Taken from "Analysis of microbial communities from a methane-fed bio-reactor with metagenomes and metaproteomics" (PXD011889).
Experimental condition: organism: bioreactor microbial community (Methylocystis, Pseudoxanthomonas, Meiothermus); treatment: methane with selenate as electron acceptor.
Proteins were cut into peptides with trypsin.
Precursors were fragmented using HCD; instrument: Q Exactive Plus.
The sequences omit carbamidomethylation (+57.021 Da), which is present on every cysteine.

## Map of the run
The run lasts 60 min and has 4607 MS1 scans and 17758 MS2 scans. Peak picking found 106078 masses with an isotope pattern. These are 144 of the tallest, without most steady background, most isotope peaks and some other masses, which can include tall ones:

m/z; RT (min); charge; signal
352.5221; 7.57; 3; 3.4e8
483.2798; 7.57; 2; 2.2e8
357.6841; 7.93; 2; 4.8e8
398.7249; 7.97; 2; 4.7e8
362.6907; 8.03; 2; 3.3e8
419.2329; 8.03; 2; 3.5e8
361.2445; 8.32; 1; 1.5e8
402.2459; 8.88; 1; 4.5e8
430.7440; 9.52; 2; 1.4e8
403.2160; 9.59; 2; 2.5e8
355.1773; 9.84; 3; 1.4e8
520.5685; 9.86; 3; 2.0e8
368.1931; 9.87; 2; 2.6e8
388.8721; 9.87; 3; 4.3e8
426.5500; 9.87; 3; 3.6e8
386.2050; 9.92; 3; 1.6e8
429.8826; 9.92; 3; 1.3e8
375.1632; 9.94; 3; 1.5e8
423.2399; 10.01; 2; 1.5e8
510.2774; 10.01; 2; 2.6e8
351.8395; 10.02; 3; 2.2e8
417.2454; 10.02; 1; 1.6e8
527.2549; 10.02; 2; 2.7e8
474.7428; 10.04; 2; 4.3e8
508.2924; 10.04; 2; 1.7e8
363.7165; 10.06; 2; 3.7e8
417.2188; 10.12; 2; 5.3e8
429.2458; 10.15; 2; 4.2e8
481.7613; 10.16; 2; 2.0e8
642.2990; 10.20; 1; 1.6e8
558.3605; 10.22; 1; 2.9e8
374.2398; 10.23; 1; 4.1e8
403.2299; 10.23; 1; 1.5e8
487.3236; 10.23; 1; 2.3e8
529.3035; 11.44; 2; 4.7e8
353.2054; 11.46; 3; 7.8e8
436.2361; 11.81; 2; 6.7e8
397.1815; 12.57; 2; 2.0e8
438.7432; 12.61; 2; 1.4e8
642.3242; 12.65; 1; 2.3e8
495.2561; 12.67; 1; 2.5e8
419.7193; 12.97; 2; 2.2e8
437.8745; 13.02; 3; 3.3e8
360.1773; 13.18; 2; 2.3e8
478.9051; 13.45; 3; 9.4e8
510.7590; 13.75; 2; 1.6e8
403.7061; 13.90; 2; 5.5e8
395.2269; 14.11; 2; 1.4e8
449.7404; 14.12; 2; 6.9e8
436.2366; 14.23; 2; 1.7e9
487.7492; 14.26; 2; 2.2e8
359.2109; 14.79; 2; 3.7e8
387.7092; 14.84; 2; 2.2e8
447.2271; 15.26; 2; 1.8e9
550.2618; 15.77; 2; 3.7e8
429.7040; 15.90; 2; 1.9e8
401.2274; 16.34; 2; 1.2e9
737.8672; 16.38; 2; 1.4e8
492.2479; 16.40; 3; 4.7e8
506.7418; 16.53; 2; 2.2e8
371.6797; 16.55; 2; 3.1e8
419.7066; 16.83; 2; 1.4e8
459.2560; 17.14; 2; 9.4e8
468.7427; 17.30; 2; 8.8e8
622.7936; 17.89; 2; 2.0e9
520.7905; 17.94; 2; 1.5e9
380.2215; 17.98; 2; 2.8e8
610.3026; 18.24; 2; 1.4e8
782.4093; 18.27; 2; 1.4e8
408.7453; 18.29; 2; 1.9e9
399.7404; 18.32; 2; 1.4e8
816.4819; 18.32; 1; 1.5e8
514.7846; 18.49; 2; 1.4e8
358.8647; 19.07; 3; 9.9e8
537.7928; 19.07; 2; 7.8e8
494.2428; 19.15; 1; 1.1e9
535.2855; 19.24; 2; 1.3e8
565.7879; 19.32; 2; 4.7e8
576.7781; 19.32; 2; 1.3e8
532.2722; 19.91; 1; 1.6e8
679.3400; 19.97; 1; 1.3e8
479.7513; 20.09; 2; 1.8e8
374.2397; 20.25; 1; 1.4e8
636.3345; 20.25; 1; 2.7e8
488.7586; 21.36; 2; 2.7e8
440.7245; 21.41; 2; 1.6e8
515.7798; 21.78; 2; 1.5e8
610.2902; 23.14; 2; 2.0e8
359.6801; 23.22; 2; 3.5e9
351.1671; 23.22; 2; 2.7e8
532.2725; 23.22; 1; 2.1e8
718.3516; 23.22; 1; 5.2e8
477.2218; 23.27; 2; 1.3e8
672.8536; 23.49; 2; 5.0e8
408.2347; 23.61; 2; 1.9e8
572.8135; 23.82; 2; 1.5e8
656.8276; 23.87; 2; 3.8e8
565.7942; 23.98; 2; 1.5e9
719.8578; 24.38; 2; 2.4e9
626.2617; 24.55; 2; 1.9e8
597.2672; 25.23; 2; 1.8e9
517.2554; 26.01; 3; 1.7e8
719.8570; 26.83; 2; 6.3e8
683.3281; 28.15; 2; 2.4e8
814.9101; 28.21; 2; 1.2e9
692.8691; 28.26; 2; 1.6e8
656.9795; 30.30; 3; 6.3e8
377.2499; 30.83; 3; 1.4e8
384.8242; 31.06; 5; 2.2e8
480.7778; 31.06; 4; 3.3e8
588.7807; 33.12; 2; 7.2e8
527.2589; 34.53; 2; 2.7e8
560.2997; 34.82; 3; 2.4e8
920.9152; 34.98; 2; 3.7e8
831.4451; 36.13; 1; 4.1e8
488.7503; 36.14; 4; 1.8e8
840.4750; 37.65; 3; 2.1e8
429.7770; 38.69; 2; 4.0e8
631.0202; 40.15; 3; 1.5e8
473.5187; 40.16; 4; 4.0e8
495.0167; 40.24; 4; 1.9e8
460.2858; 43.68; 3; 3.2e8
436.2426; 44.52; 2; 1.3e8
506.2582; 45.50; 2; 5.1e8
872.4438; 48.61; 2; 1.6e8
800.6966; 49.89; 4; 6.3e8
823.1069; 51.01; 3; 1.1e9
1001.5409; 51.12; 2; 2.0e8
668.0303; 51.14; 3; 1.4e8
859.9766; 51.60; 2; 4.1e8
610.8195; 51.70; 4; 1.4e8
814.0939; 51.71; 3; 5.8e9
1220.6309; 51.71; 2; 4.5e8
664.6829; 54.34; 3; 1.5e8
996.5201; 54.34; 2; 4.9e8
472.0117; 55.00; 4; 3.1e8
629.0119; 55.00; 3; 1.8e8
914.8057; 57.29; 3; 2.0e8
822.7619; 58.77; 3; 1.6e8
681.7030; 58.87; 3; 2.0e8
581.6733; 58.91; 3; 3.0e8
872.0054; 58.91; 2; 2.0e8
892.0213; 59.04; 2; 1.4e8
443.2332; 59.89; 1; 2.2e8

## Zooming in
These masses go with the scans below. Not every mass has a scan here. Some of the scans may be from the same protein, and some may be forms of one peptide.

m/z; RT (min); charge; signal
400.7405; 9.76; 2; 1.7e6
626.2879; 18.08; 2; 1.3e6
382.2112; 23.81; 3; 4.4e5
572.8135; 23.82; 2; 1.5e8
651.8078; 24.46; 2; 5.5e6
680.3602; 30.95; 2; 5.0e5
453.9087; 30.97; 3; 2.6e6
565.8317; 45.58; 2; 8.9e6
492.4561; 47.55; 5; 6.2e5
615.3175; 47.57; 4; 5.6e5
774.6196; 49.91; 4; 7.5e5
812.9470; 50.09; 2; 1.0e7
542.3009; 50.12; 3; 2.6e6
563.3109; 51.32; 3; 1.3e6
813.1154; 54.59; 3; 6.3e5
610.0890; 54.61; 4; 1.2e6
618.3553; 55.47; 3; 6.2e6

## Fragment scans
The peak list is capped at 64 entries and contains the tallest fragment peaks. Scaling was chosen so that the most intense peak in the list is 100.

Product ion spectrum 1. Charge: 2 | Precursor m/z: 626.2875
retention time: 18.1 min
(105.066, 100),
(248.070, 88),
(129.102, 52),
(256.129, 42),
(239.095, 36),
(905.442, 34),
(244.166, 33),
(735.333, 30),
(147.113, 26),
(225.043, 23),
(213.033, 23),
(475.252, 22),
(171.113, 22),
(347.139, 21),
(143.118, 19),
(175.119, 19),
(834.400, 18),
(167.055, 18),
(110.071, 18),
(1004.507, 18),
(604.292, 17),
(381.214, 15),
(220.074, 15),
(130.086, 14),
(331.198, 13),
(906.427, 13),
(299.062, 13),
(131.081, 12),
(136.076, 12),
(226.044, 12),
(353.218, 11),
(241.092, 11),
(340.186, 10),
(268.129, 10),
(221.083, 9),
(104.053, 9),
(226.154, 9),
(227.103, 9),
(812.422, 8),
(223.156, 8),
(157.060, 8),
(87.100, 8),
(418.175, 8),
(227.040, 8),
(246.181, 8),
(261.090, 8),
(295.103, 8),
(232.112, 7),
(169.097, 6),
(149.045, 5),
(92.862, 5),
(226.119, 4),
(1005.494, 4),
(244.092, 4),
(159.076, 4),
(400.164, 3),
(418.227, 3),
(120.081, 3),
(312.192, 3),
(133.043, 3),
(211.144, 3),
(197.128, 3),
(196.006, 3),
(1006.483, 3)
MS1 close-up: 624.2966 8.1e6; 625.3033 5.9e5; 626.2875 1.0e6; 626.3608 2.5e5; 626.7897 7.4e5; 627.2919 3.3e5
Peak identities: {"147.113": "y1 +K", "244.166": "y2 +P", "331.198": "y3 +S", "418.227": "y4 +S", "475.252": "y5 +G", "604.292": "y6 +E", "735.333": "y7 +M", "834.400": "y8 +V", "905.442": "y9 +A", "1004.507": "y10 +V", "248.070": "b2 +SC", "347.139": "b3 +V", "418.175": "b4 +A", "129.102": "y1-H2O", "130.086": "y1-NH3", "226.154": "y2-H2O", "400.164": "b4-H2O", "220.074": "a2", "104.053": "immonium M", "133.043": "immonium C(cam)"}
Putative peptide: SCVAVMEGSSPK, probability 99%
Protein: a variant or close relative of Chaperone protein DnaK (dnaK_1, A0A9W6GRY0, Methylocystis echinoides)

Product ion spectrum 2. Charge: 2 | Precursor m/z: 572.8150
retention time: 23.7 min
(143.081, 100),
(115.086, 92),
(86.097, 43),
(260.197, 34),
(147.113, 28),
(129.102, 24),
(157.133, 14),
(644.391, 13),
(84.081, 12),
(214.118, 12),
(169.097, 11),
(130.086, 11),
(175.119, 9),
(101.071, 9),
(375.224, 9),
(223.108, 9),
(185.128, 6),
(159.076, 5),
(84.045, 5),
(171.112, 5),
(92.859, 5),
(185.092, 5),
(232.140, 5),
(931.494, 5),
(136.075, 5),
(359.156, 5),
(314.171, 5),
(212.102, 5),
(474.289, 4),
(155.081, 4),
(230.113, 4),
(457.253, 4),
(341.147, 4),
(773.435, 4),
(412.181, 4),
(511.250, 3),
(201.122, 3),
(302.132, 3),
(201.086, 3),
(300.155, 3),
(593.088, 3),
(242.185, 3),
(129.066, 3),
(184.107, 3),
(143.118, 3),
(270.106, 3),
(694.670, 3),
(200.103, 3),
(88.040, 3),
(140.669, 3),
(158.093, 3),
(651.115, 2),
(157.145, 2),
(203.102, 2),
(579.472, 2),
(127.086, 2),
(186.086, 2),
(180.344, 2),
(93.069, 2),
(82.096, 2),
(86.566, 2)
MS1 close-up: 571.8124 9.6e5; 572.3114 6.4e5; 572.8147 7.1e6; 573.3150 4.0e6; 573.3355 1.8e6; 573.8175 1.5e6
Peak identities: {"147.113": "y1 +K", "260.197": "y2 +L", "375.224": "y3 +D", "474.289": "y4 +V", "644.391": "y6 +AV", "773.435": "y7 +E", "143.081": "b2 +AA", "214.118": "b3 +A", "129.102": "y1-H2O", "130.086": "y1-NH3", "242.185": "y2-H2O", "457.253": "y9-H2O^2", "115.086": "a2", "101.071": "int AG-CO", "129.066": "int AG", "143.118": "int AV-CO", "159.076": "int GT", "171.112": "int AV", "200.103": "int AAG", "201.086": "int EA", "212.102": "int AGT-H2O", "230.113": "int AGT", "300.155": "int EAV", "302.132": "int TEA", "314.171": "int VVD", "359.156": "int AGTE", "84.045": "immonium E-H2O", "84.081": "immonium K-NH3", "86.097": "immonium L/I", "88.040": "immonium D"}
Putative peptide: AAAGTEAVVDLK, probability 99%
Protein: Methane monooxygenase/ammonia monooxygenase subunit C (EHO51_01975, A0A3G8M3A3, Methylocystis rosea)

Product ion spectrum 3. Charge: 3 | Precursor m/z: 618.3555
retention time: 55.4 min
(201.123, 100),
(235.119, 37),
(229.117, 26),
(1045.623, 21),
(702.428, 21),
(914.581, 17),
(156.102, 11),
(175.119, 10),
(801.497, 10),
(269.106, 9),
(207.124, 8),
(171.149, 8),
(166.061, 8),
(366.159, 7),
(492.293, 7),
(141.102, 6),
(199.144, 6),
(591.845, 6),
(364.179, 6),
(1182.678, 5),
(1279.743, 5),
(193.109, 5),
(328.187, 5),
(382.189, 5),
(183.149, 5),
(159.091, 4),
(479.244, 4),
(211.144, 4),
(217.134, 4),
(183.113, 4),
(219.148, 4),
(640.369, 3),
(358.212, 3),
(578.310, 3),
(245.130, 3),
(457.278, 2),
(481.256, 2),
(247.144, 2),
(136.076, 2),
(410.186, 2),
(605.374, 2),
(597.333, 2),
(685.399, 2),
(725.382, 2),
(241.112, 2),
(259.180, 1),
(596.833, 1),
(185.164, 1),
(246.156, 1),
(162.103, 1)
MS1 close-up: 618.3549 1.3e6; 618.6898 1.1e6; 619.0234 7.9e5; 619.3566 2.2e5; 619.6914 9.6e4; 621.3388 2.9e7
Peak identities: {"175.119": "y1 +R", "246.156": "y2 +A", "492.293": "y4 +FV", "605.374": "y5 +L", "702.428": "y6 +P", "801.497": "y7 +V", "914.581": "y8 +I", "1045.623": "y9 +M", "1182.678": "y10 +H", "591.845": "y10^2", "1279.743": "y11 +P", "640.369": "y11^2", "229.117": "b2 +DI", "328.187": "b3 +V", "685.399": "y6-NH3", "201.123": "a2", "171.149": "int VV-CO", "183.149": "int PL-CO", "199.144": "int VV", "207.124": "int PH-CO", "211.144": "int PL", "217.134": "int FP-CO", "219.148": "int VF-CO", "235.119": "int PH", "241.112": "int HM-CO", "245.130": "int FP", "247.144": "int VF", "269.106": "int HM", "358.212": "int PLF", "366.159": "int PHM", "382.189": "int FPH", "457.278": "int VPLF", "479.244": "int PHMI", "481.256": "int VFPH", "578.310": "int PHMIV"}
Putative peptide: DIVVFPHMIVPLFVAR, probability 99%
Protein: Lon protease (lon, A0ABX6ELR3, Methylocystis rosea)

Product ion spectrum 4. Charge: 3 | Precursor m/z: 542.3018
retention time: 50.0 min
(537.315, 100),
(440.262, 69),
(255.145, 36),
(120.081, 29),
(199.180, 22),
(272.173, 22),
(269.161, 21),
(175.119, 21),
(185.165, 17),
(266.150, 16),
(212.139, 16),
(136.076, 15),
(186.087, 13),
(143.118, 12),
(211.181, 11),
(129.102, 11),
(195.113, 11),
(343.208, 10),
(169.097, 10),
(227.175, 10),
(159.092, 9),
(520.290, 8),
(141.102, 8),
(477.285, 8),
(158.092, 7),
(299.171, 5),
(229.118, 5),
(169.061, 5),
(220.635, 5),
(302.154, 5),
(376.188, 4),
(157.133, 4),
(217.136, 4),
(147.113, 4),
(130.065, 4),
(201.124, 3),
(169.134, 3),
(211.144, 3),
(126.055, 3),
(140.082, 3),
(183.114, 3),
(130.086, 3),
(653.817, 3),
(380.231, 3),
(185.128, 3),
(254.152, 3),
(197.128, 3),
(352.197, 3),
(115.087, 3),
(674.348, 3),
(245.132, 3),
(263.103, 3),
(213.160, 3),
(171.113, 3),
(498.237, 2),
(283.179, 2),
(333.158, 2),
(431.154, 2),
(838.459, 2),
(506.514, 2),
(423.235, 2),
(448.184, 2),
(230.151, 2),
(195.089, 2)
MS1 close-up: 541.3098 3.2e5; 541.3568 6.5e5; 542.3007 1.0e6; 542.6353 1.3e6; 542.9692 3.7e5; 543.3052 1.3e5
Peak identities: {"175.119": "y1 +R", "272.173": "y2 +P", "343.208": "y3 +A", "440.262": "y4 +P", "220.635": "y4^2", "537.315": "y5 +P", "269.161": "y5^2", "838.459": "y8 +MGI", "227.175": "b2 +LL", "674.348": "b6", "158.092": "y1-NH3", "255.145": "y2-NH3", "423.235": "y4-NH3", "520.290": "y5-NH3", "199.180": "a2", "141.102": "int PA-CO", "143.118": "int LG-CO", "169.097": "int PA", "171.113": "int LG", "186.087": "int GQ", "195.113": "int PP", "201.124": "int DL-CO", "211.144": "int IP", "217.136": "int LM-CO", "229.118": "int DL", "245.132": "int LM", "263.103": "int FD", "266.150": "int PPA", "299.171": "int LGQ", "302.154": "int LMG", "333.158": "int GQF", "376.188": "int FDL", "448.184": "int GQFD", "120.081": "immonium F"}
Putative peptide: LLGQFDLMGIPPAPR, probability 99%
Protein: Chaperone protein DnaK (dnaK_1, A0A9W6GRY0, Methylocystis echinoides)

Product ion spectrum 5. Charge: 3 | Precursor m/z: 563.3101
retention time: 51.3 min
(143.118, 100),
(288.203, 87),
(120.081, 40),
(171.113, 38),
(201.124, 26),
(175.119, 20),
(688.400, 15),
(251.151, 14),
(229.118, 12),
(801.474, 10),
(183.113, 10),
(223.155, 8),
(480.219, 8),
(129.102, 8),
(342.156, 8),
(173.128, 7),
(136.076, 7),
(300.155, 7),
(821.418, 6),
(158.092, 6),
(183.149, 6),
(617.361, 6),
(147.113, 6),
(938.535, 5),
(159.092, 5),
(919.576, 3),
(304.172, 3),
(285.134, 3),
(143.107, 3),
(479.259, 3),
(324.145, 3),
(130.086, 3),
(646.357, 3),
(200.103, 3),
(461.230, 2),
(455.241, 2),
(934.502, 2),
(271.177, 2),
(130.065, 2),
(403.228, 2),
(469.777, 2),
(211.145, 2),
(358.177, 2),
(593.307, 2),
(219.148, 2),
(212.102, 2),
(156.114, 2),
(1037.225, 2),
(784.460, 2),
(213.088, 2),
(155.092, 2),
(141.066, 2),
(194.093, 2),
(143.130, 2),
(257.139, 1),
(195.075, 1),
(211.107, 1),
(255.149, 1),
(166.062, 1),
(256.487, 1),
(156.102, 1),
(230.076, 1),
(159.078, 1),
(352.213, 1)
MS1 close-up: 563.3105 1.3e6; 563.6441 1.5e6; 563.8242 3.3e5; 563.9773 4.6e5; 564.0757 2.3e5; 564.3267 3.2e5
Peak identities: {"175.119": "y1 +R", "288.203": "y2 +L", "403.228": "y3 +D", "617.361": "y5 +TL", "688.400": "y6 +A", "801.474": "y7 +L", "938.535": "y8 +H", "469.777": "y8^2", "171.113": "b2 +AV", "300.155": "b3 +E", "158.092": "y1-NH3", "271.177": "y2-NH3", "784.460": "y7-NH3", "143.118": "a2", "201.124": "int VE-CO", "211.107": "int VE-H2O", "223.155": "int HL-CO", "229.118": "int VE", "251.151": "int HL", "257.139": "int FH-CO", "285.134": "int FH", "342.156": "int GFH", "455.241": "int GFHL", "120.081": "immonium F"}
Putative peptide: AVEVFGFHLATLDLR, probability 99%
Protein: Phosphoenolpyruvate carboxylase (ppc, A0A9W6LQN1, Methylocystis echinoides)

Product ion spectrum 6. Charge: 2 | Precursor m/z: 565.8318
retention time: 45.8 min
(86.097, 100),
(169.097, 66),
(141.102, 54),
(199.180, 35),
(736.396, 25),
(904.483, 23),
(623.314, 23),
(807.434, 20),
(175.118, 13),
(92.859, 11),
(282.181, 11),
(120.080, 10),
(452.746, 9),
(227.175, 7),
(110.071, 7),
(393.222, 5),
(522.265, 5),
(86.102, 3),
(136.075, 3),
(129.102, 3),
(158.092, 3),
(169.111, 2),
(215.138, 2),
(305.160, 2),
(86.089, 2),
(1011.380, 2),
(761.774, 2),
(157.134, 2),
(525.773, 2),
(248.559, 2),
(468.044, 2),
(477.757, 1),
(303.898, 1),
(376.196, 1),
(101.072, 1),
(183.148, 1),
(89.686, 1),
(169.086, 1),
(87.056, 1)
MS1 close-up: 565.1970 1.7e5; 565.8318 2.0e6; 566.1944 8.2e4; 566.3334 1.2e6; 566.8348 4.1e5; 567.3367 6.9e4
Peak identities: {"175.118": "y1 +R", "393.222": "y3 +AF", "522.265": "y4 +E", "623.314": "y5 +T", "736.396": "y6 +L", "807.434": "y7 +A", "904.483": "y8 +P", "452.746": "y8^2", "227.175": "b2 +LL", "158.092": "y1-NH3", "305.160": "y2-NH3", "376.196": "y3-NH3", "199.180": "a2", "141.102": "int PA-CO", "169.097": "int PA", "215.138": "int LT", "282.181": "int LPA", "86.097": "immonium L/I", "120.080": "immonium F"}
Putative peptide: LLPALTEAFR, probability 99%
Protein: Protein FixB (LMG27198_30990, A0A9W6GW13, Methylocystis echinoides)

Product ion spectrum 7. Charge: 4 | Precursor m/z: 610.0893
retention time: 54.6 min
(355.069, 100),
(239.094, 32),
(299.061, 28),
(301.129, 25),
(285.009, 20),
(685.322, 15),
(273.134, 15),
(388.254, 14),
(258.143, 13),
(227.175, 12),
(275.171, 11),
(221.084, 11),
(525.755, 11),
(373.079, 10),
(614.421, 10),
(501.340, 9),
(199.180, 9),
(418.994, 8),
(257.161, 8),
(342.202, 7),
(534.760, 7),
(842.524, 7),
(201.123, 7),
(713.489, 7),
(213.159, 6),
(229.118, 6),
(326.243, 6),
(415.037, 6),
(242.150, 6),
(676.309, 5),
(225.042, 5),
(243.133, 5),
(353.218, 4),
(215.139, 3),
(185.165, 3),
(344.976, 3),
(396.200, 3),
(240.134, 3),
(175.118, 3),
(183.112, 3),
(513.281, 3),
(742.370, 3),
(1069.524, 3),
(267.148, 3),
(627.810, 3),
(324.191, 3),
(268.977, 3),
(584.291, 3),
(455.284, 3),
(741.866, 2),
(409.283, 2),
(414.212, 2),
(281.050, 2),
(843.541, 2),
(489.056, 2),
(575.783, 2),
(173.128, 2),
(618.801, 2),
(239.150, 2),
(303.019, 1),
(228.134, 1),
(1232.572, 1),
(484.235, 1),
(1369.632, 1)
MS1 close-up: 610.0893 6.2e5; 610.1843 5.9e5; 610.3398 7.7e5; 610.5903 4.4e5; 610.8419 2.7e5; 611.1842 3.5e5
Peak identities: {"275.171": "y2 +QK", "388.254": "y3 +L", "501.340": "y4 +L", "614.421": "y5 +L", "713.489": "y6 +V", "842.524": "y7 +E", "301.129": "b2 +HY", "414.212": "b3 +I", "513.281": "b4 +V", "484.235": "b8^2", "534.760": "b9^2 +T", "584.291": "b10^2 +V", "627.810": "b11^2 +S", "1369.632": "b12 +D", "685.322": "b12^2", "741.866": "b13^2 +L", "257.161": "y2-H2O", "258.143": "y2-NH3", "396.200": "b3-H2O", "525.755": "b9-H2O^2", "618.801": "b11-H2O^2", "676.309": "b12-H2O^2", "273.134": "a2", "326.243": "int VLL", "342.202": "int DLL", "455.284": "int LLEV", "742.370": "b13^2 iso1"}
Putative peptide: HYIVSHTETVSDLLEVLLLQK, probability 99%
Protein: Phosphoenolpyruvate carboxylase (ppc, A0A9W6LQN1, Methylocystis echinoides)

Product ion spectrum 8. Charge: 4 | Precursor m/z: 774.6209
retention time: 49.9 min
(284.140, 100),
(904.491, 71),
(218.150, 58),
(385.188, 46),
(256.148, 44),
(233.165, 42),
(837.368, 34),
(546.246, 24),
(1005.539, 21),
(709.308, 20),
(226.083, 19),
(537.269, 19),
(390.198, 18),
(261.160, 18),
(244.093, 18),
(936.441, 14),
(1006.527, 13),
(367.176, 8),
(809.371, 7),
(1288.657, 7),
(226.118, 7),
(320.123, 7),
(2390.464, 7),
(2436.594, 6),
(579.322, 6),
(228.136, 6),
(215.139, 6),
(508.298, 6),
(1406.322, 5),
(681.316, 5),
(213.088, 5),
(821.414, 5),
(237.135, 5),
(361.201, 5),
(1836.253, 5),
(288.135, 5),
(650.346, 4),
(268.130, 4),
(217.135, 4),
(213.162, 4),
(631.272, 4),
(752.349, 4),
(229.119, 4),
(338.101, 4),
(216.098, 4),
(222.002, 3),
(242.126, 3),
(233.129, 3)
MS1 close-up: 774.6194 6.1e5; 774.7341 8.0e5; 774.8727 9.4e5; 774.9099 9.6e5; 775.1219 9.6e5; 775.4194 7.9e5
Peak identities: {"218.150": "y2 +AK", "390.198": "y4 +GD", "537.269": "y5 +F", "650.346": "y6 +L", "546.246": "b6", "709.308": "b7 +Y", "837.368": "b9 +AG", "936.441": "b10 +V", "681.316": "a7", "809.371": "a9", "228.136": "int AGV", "244.093": "int GDA", "320.123": "int FGD"}
Putative peptide: RGMGSGYAGVENELFFRPNTMMLFGDAK, probability 90%
Protein: NAD(P) transhydrogenase subunit beta (F7D13_11045, A0ABX6EJF4, Methylocystis rosea)

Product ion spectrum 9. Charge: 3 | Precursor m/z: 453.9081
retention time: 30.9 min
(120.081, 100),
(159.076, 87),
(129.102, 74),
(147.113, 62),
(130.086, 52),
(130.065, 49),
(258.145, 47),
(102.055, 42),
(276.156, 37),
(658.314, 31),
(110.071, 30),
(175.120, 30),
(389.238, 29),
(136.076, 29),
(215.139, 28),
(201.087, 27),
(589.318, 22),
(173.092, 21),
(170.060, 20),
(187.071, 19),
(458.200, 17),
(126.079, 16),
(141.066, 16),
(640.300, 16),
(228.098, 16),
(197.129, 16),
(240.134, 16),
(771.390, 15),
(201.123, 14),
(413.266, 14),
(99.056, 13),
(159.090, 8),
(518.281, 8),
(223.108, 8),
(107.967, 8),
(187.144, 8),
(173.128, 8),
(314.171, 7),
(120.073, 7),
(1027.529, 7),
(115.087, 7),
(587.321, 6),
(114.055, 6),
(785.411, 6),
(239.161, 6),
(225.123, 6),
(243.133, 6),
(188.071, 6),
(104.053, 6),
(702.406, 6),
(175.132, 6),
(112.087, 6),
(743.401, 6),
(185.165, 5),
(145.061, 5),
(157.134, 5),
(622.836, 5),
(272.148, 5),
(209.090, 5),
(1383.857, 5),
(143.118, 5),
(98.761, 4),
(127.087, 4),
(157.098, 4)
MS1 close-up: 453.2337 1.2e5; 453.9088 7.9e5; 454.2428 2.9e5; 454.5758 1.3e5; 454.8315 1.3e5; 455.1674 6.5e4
Peak identities: {"147.113": "y1 +K", "276.156": "y2 +E", "389.238": "y3 +I", "518.281": "y4 +E", "589.318": "y5 +A", "702.406": "y6 +L", "587.321": "y10^2", "622.836": "y11^2 +A", "187.071": "b2 +DA", "458.200": "b4 +DR", "658.314": "b6 +LS", "771.390": "b7 +L", "129.102": "y1-H2O", "130.086": "y1-NH3", "258.145": "y2-H2O", "640.300": "b6-H2O", "159.076": "a2", "743.401": "a7", "314.171": "int LAE", "102.055": "immonium E", "112.087": "immonium R-NH3"}
Putative peptide: DADRLSLAEIEK, probability 99%
Protein: Dihydrolipoyllysine-residue succinyltransferase component of 2-oxoglutarate dehydrogenase complex (odhB, A0ABX6EHD8, Methylocystis rosea)

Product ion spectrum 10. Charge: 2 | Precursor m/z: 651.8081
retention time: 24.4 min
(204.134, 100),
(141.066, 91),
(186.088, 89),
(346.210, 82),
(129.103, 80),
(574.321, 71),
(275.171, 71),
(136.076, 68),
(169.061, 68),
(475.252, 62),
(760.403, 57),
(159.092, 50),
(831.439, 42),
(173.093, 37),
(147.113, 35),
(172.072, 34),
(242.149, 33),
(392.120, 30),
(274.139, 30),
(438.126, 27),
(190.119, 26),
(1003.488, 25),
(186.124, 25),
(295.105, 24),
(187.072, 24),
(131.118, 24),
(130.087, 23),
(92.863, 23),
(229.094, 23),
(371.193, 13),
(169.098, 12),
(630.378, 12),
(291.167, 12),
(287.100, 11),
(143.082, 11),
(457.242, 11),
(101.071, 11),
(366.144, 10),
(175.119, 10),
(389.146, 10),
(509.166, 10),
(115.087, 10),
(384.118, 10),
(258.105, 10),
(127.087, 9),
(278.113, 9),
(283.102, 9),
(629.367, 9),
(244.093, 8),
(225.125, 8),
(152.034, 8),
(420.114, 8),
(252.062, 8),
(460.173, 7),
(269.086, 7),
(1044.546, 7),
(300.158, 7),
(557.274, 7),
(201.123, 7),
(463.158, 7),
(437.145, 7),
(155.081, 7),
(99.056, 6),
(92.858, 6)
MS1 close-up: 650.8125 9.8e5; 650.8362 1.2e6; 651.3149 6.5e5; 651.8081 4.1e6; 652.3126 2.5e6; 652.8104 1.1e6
Peak identities: {"147.113": "y1 +K", "204.134": "y2 +G", "275.171": "y3 +A", "346.210": "y4 +A", "475.252": "y5 +E", "574.321": "y6 +V", "760.403": "y7 +W", "831.439": "y8 +A", "1003.488": "y10 +GD", "186.088": "b2 +AN", "129.103": "y1-H2O", "130.087": "y1-NH3", "186.124": "y2-H2O", "457.242": "y5-H2O", "169.061": "b2-NH3", "283.102": "b3-NH3", "115.087": "int AA-CO", "143.082": "int AA", "172.072": "int NG", "187.072": "int DA", "229.094": "int NN", "244.093": "int GDA", "287.100": "int NGD", "300.158": "int VEA", "371.193": "int VEAA", "159.092": "immonium W"}
Putative peptide: ANNGDAWVEAAGK, probability 99%
Protein: Chaperone protein DnaK (dnaK_1, A0A9W6GRY0, Methylocystis echinoides)

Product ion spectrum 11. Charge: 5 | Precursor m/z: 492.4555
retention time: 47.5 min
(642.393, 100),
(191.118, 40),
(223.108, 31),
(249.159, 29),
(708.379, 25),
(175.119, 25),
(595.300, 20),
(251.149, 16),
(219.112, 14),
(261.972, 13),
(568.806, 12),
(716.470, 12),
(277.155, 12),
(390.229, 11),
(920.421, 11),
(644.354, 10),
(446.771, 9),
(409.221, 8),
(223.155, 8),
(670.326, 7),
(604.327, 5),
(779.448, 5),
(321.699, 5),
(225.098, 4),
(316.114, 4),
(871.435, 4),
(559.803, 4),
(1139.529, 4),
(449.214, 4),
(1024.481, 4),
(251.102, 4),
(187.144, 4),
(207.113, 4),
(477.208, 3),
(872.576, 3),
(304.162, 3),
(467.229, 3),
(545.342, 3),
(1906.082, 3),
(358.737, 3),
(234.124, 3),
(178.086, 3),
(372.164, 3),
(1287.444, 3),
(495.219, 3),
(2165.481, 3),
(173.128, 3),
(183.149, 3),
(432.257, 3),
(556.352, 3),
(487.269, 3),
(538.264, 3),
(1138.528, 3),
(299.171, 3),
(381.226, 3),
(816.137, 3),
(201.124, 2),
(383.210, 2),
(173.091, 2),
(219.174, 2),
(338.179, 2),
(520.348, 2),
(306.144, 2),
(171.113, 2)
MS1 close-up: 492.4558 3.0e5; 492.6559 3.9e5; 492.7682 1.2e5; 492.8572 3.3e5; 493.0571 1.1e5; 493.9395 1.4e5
Peak identities: {"175.119": "y1 +R", "304.162": "y2 +E", "432.257": "y3 +K", "545.342": "y4 +L", "642.393": "y5 +P", "321.699": "y5^2", "779.448": "y6 +H", "390.229": "y6^2", "446.771": "y7^2 +L", "568.806": "y9^2 +ED", "604.327": "y10^2 +A", "219.112": "b2 +AF", "306.144": "b3 +S", "1024.481": "b9", "1138.528": "b10 +N", "381.226": "y6-H2O^2", "559.803": "y9-H2O^2", "191.118": "a2", "223.108": "int SY-CO", "223.155": "int HL-CO", "225.098": "int SH", "251.102": "int SY", "251.149": "int HL", "299.171": "int LAN", "316.114": "int AED", "338.179": "int SHL", "372.164": "int FSH", "409.221": "int SHLA", "495.219": "int EDLH"}
Putative peptide: AFSYFSHLANIAEDLHPLKER, probability 99%
Protein: Phosphoenolpyruvate carboxylase (ppc, A0A9W6LQN1, Methylocystis echinoides)

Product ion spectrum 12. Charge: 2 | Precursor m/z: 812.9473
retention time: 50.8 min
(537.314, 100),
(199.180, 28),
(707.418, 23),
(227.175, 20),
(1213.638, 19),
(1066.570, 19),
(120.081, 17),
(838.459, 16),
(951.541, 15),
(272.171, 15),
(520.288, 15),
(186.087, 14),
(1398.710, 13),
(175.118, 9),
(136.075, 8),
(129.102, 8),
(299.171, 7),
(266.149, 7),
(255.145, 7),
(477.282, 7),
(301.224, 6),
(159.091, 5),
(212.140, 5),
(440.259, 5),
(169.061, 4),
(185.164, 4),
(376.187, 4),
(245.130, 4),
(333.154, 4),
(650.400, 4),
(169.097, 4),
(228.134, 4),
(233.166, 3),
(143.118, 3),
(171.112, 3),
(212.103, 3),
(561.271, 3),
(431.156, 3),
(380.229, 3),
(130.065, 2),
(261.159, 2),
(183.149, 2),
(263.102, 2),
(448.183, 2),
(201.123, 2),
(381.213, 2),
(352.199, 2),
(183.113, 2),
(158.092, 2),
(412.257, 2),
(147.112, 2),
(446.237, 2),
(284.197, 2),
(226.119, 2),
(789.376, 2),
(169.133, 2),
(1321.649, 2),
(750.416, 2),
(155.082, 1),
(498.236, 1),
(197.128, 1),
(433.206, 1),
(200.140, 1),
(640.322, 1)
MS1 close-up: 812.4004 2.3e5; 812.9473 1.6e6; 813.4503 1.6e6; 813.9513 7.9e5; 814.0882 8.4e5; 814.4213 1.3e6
The same neutral mass as scan 4, at another charge. The peaks in common include that scan's b2, y1, y2, y4, y5 and y8.
Peak identities: {"175.118": "y1 +R", "272.171": "y2 +P", "440.259": "y4 +PA", "537.314": "y5 +P", "650.400": "y6 +I", "707.418": "y7 +G", "838.459": "y8 +M", "951.541": "y9 +L", "1066.570": "y10 +D", "1213.638": "y11 +F", "1398.710": "y13 +GQ", "227.175": "b2 +LL", "284.197": "b3 +G", "412.257": "b4 +Q", "158.092": "y1-NH3", "255.145": "y2-NH3", "520.288": "y5-NH3", "199.180": "a2", "143.118": "int LG-CO", "169.097": "int PA", "171.112": "int LG", "186.087": "int GQ", "245.130": "int LM", "263.102": "int FD", "266.149": "int PPA", "299.171": "int LGQ", "333.154": "int GQF", "376.187": "int FDL", "446.237": "int LGQF", "448.183": "int GQFD", "120.081": "immonium F"}
Putative peptide: LLGQFDLMGIPPAPR, probability 99%
Protein: Chaperone protein DnaK (dnaK_1, A0A9W6GRY0, Methylocystis echinoides)

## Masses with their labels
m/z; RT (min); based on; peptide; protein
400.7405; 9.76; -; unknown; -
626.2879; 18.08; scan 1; SCVAVMEGSSPK; a variant or close relative of Chaperone protein DnaK (A0A9W6GRY0)
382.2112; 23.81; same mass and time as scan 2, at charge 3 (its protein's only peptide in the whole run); AAAGTEAVVDLK; Methane monooxygenase/ammonia monooxygenase subunit C (A0A3G8M3A3) (rests on one peptide)
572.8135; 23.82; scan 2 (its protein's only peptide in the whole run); AAAGTEAVVDLK; Methane monooxygenase/ammonia monooxygenase subunit C (A0A3G8M3A3) (rests on one peptide)
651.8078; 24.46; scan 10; ANNGDAWVEAAGK; Chaperone protein DnaK (A0A9W6GRY0)
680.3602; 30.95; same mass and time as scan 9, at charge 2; DADRLSLAEIEK; odhB
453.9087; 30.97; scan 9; DADRLSLAEIEK; odhB
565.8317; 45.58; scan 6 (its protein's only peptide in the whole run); LLPALTEAFR; Protein FixB (A0A9W6GW13) (rests on one peptide)
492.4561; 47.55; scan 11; AFSYFSHLANIAEDLHPLKER; ppc
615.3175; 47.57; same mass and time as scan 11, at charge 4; AFSYFSHLANIAEDLHPLKER; ppc
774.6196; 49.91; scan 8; RGMGSGYAGVENELFFRPNTMMLFGDAK; NAD(P) transhydrogenase subunit beta (A0ABX6EJF4)
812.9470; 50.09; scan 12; LLGQFDLMGIPPAPR; Chaperone protein DnaK (A0A9W6GRY0)
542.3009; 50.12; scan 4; LLGQFDLMGIPPAPR; Chaperone protein DnaK (A0A9W6GRY0)
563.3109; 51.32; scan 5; AVEVFGFHLATLDLR; ppc
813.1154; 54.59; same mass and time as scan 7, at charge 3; HYIVSHTETVSDLLEVLLLQK; ppc
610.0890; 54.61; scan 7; HYIVSHTETVSDLLEVLLLQK; ppc
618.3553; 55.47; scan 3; DIVVFPHMIVPLFVAR; lon

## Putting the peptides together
- Scans 1, 4, 10 and 12: 3 peptides of Chaperone protein DnaK (dnaK_1, A0A9W6GRY0, Methylocystis echinoides) or of its close relatives.
- Scans 5, 7 and 11: 3 peptides of Phosphoenolpyruvate carboxylase (ppc, A0A9W6LQN1, Methylocystis echinoides). These scans cover residues 93-113, 408-422 and 502-522 of its 931 residues.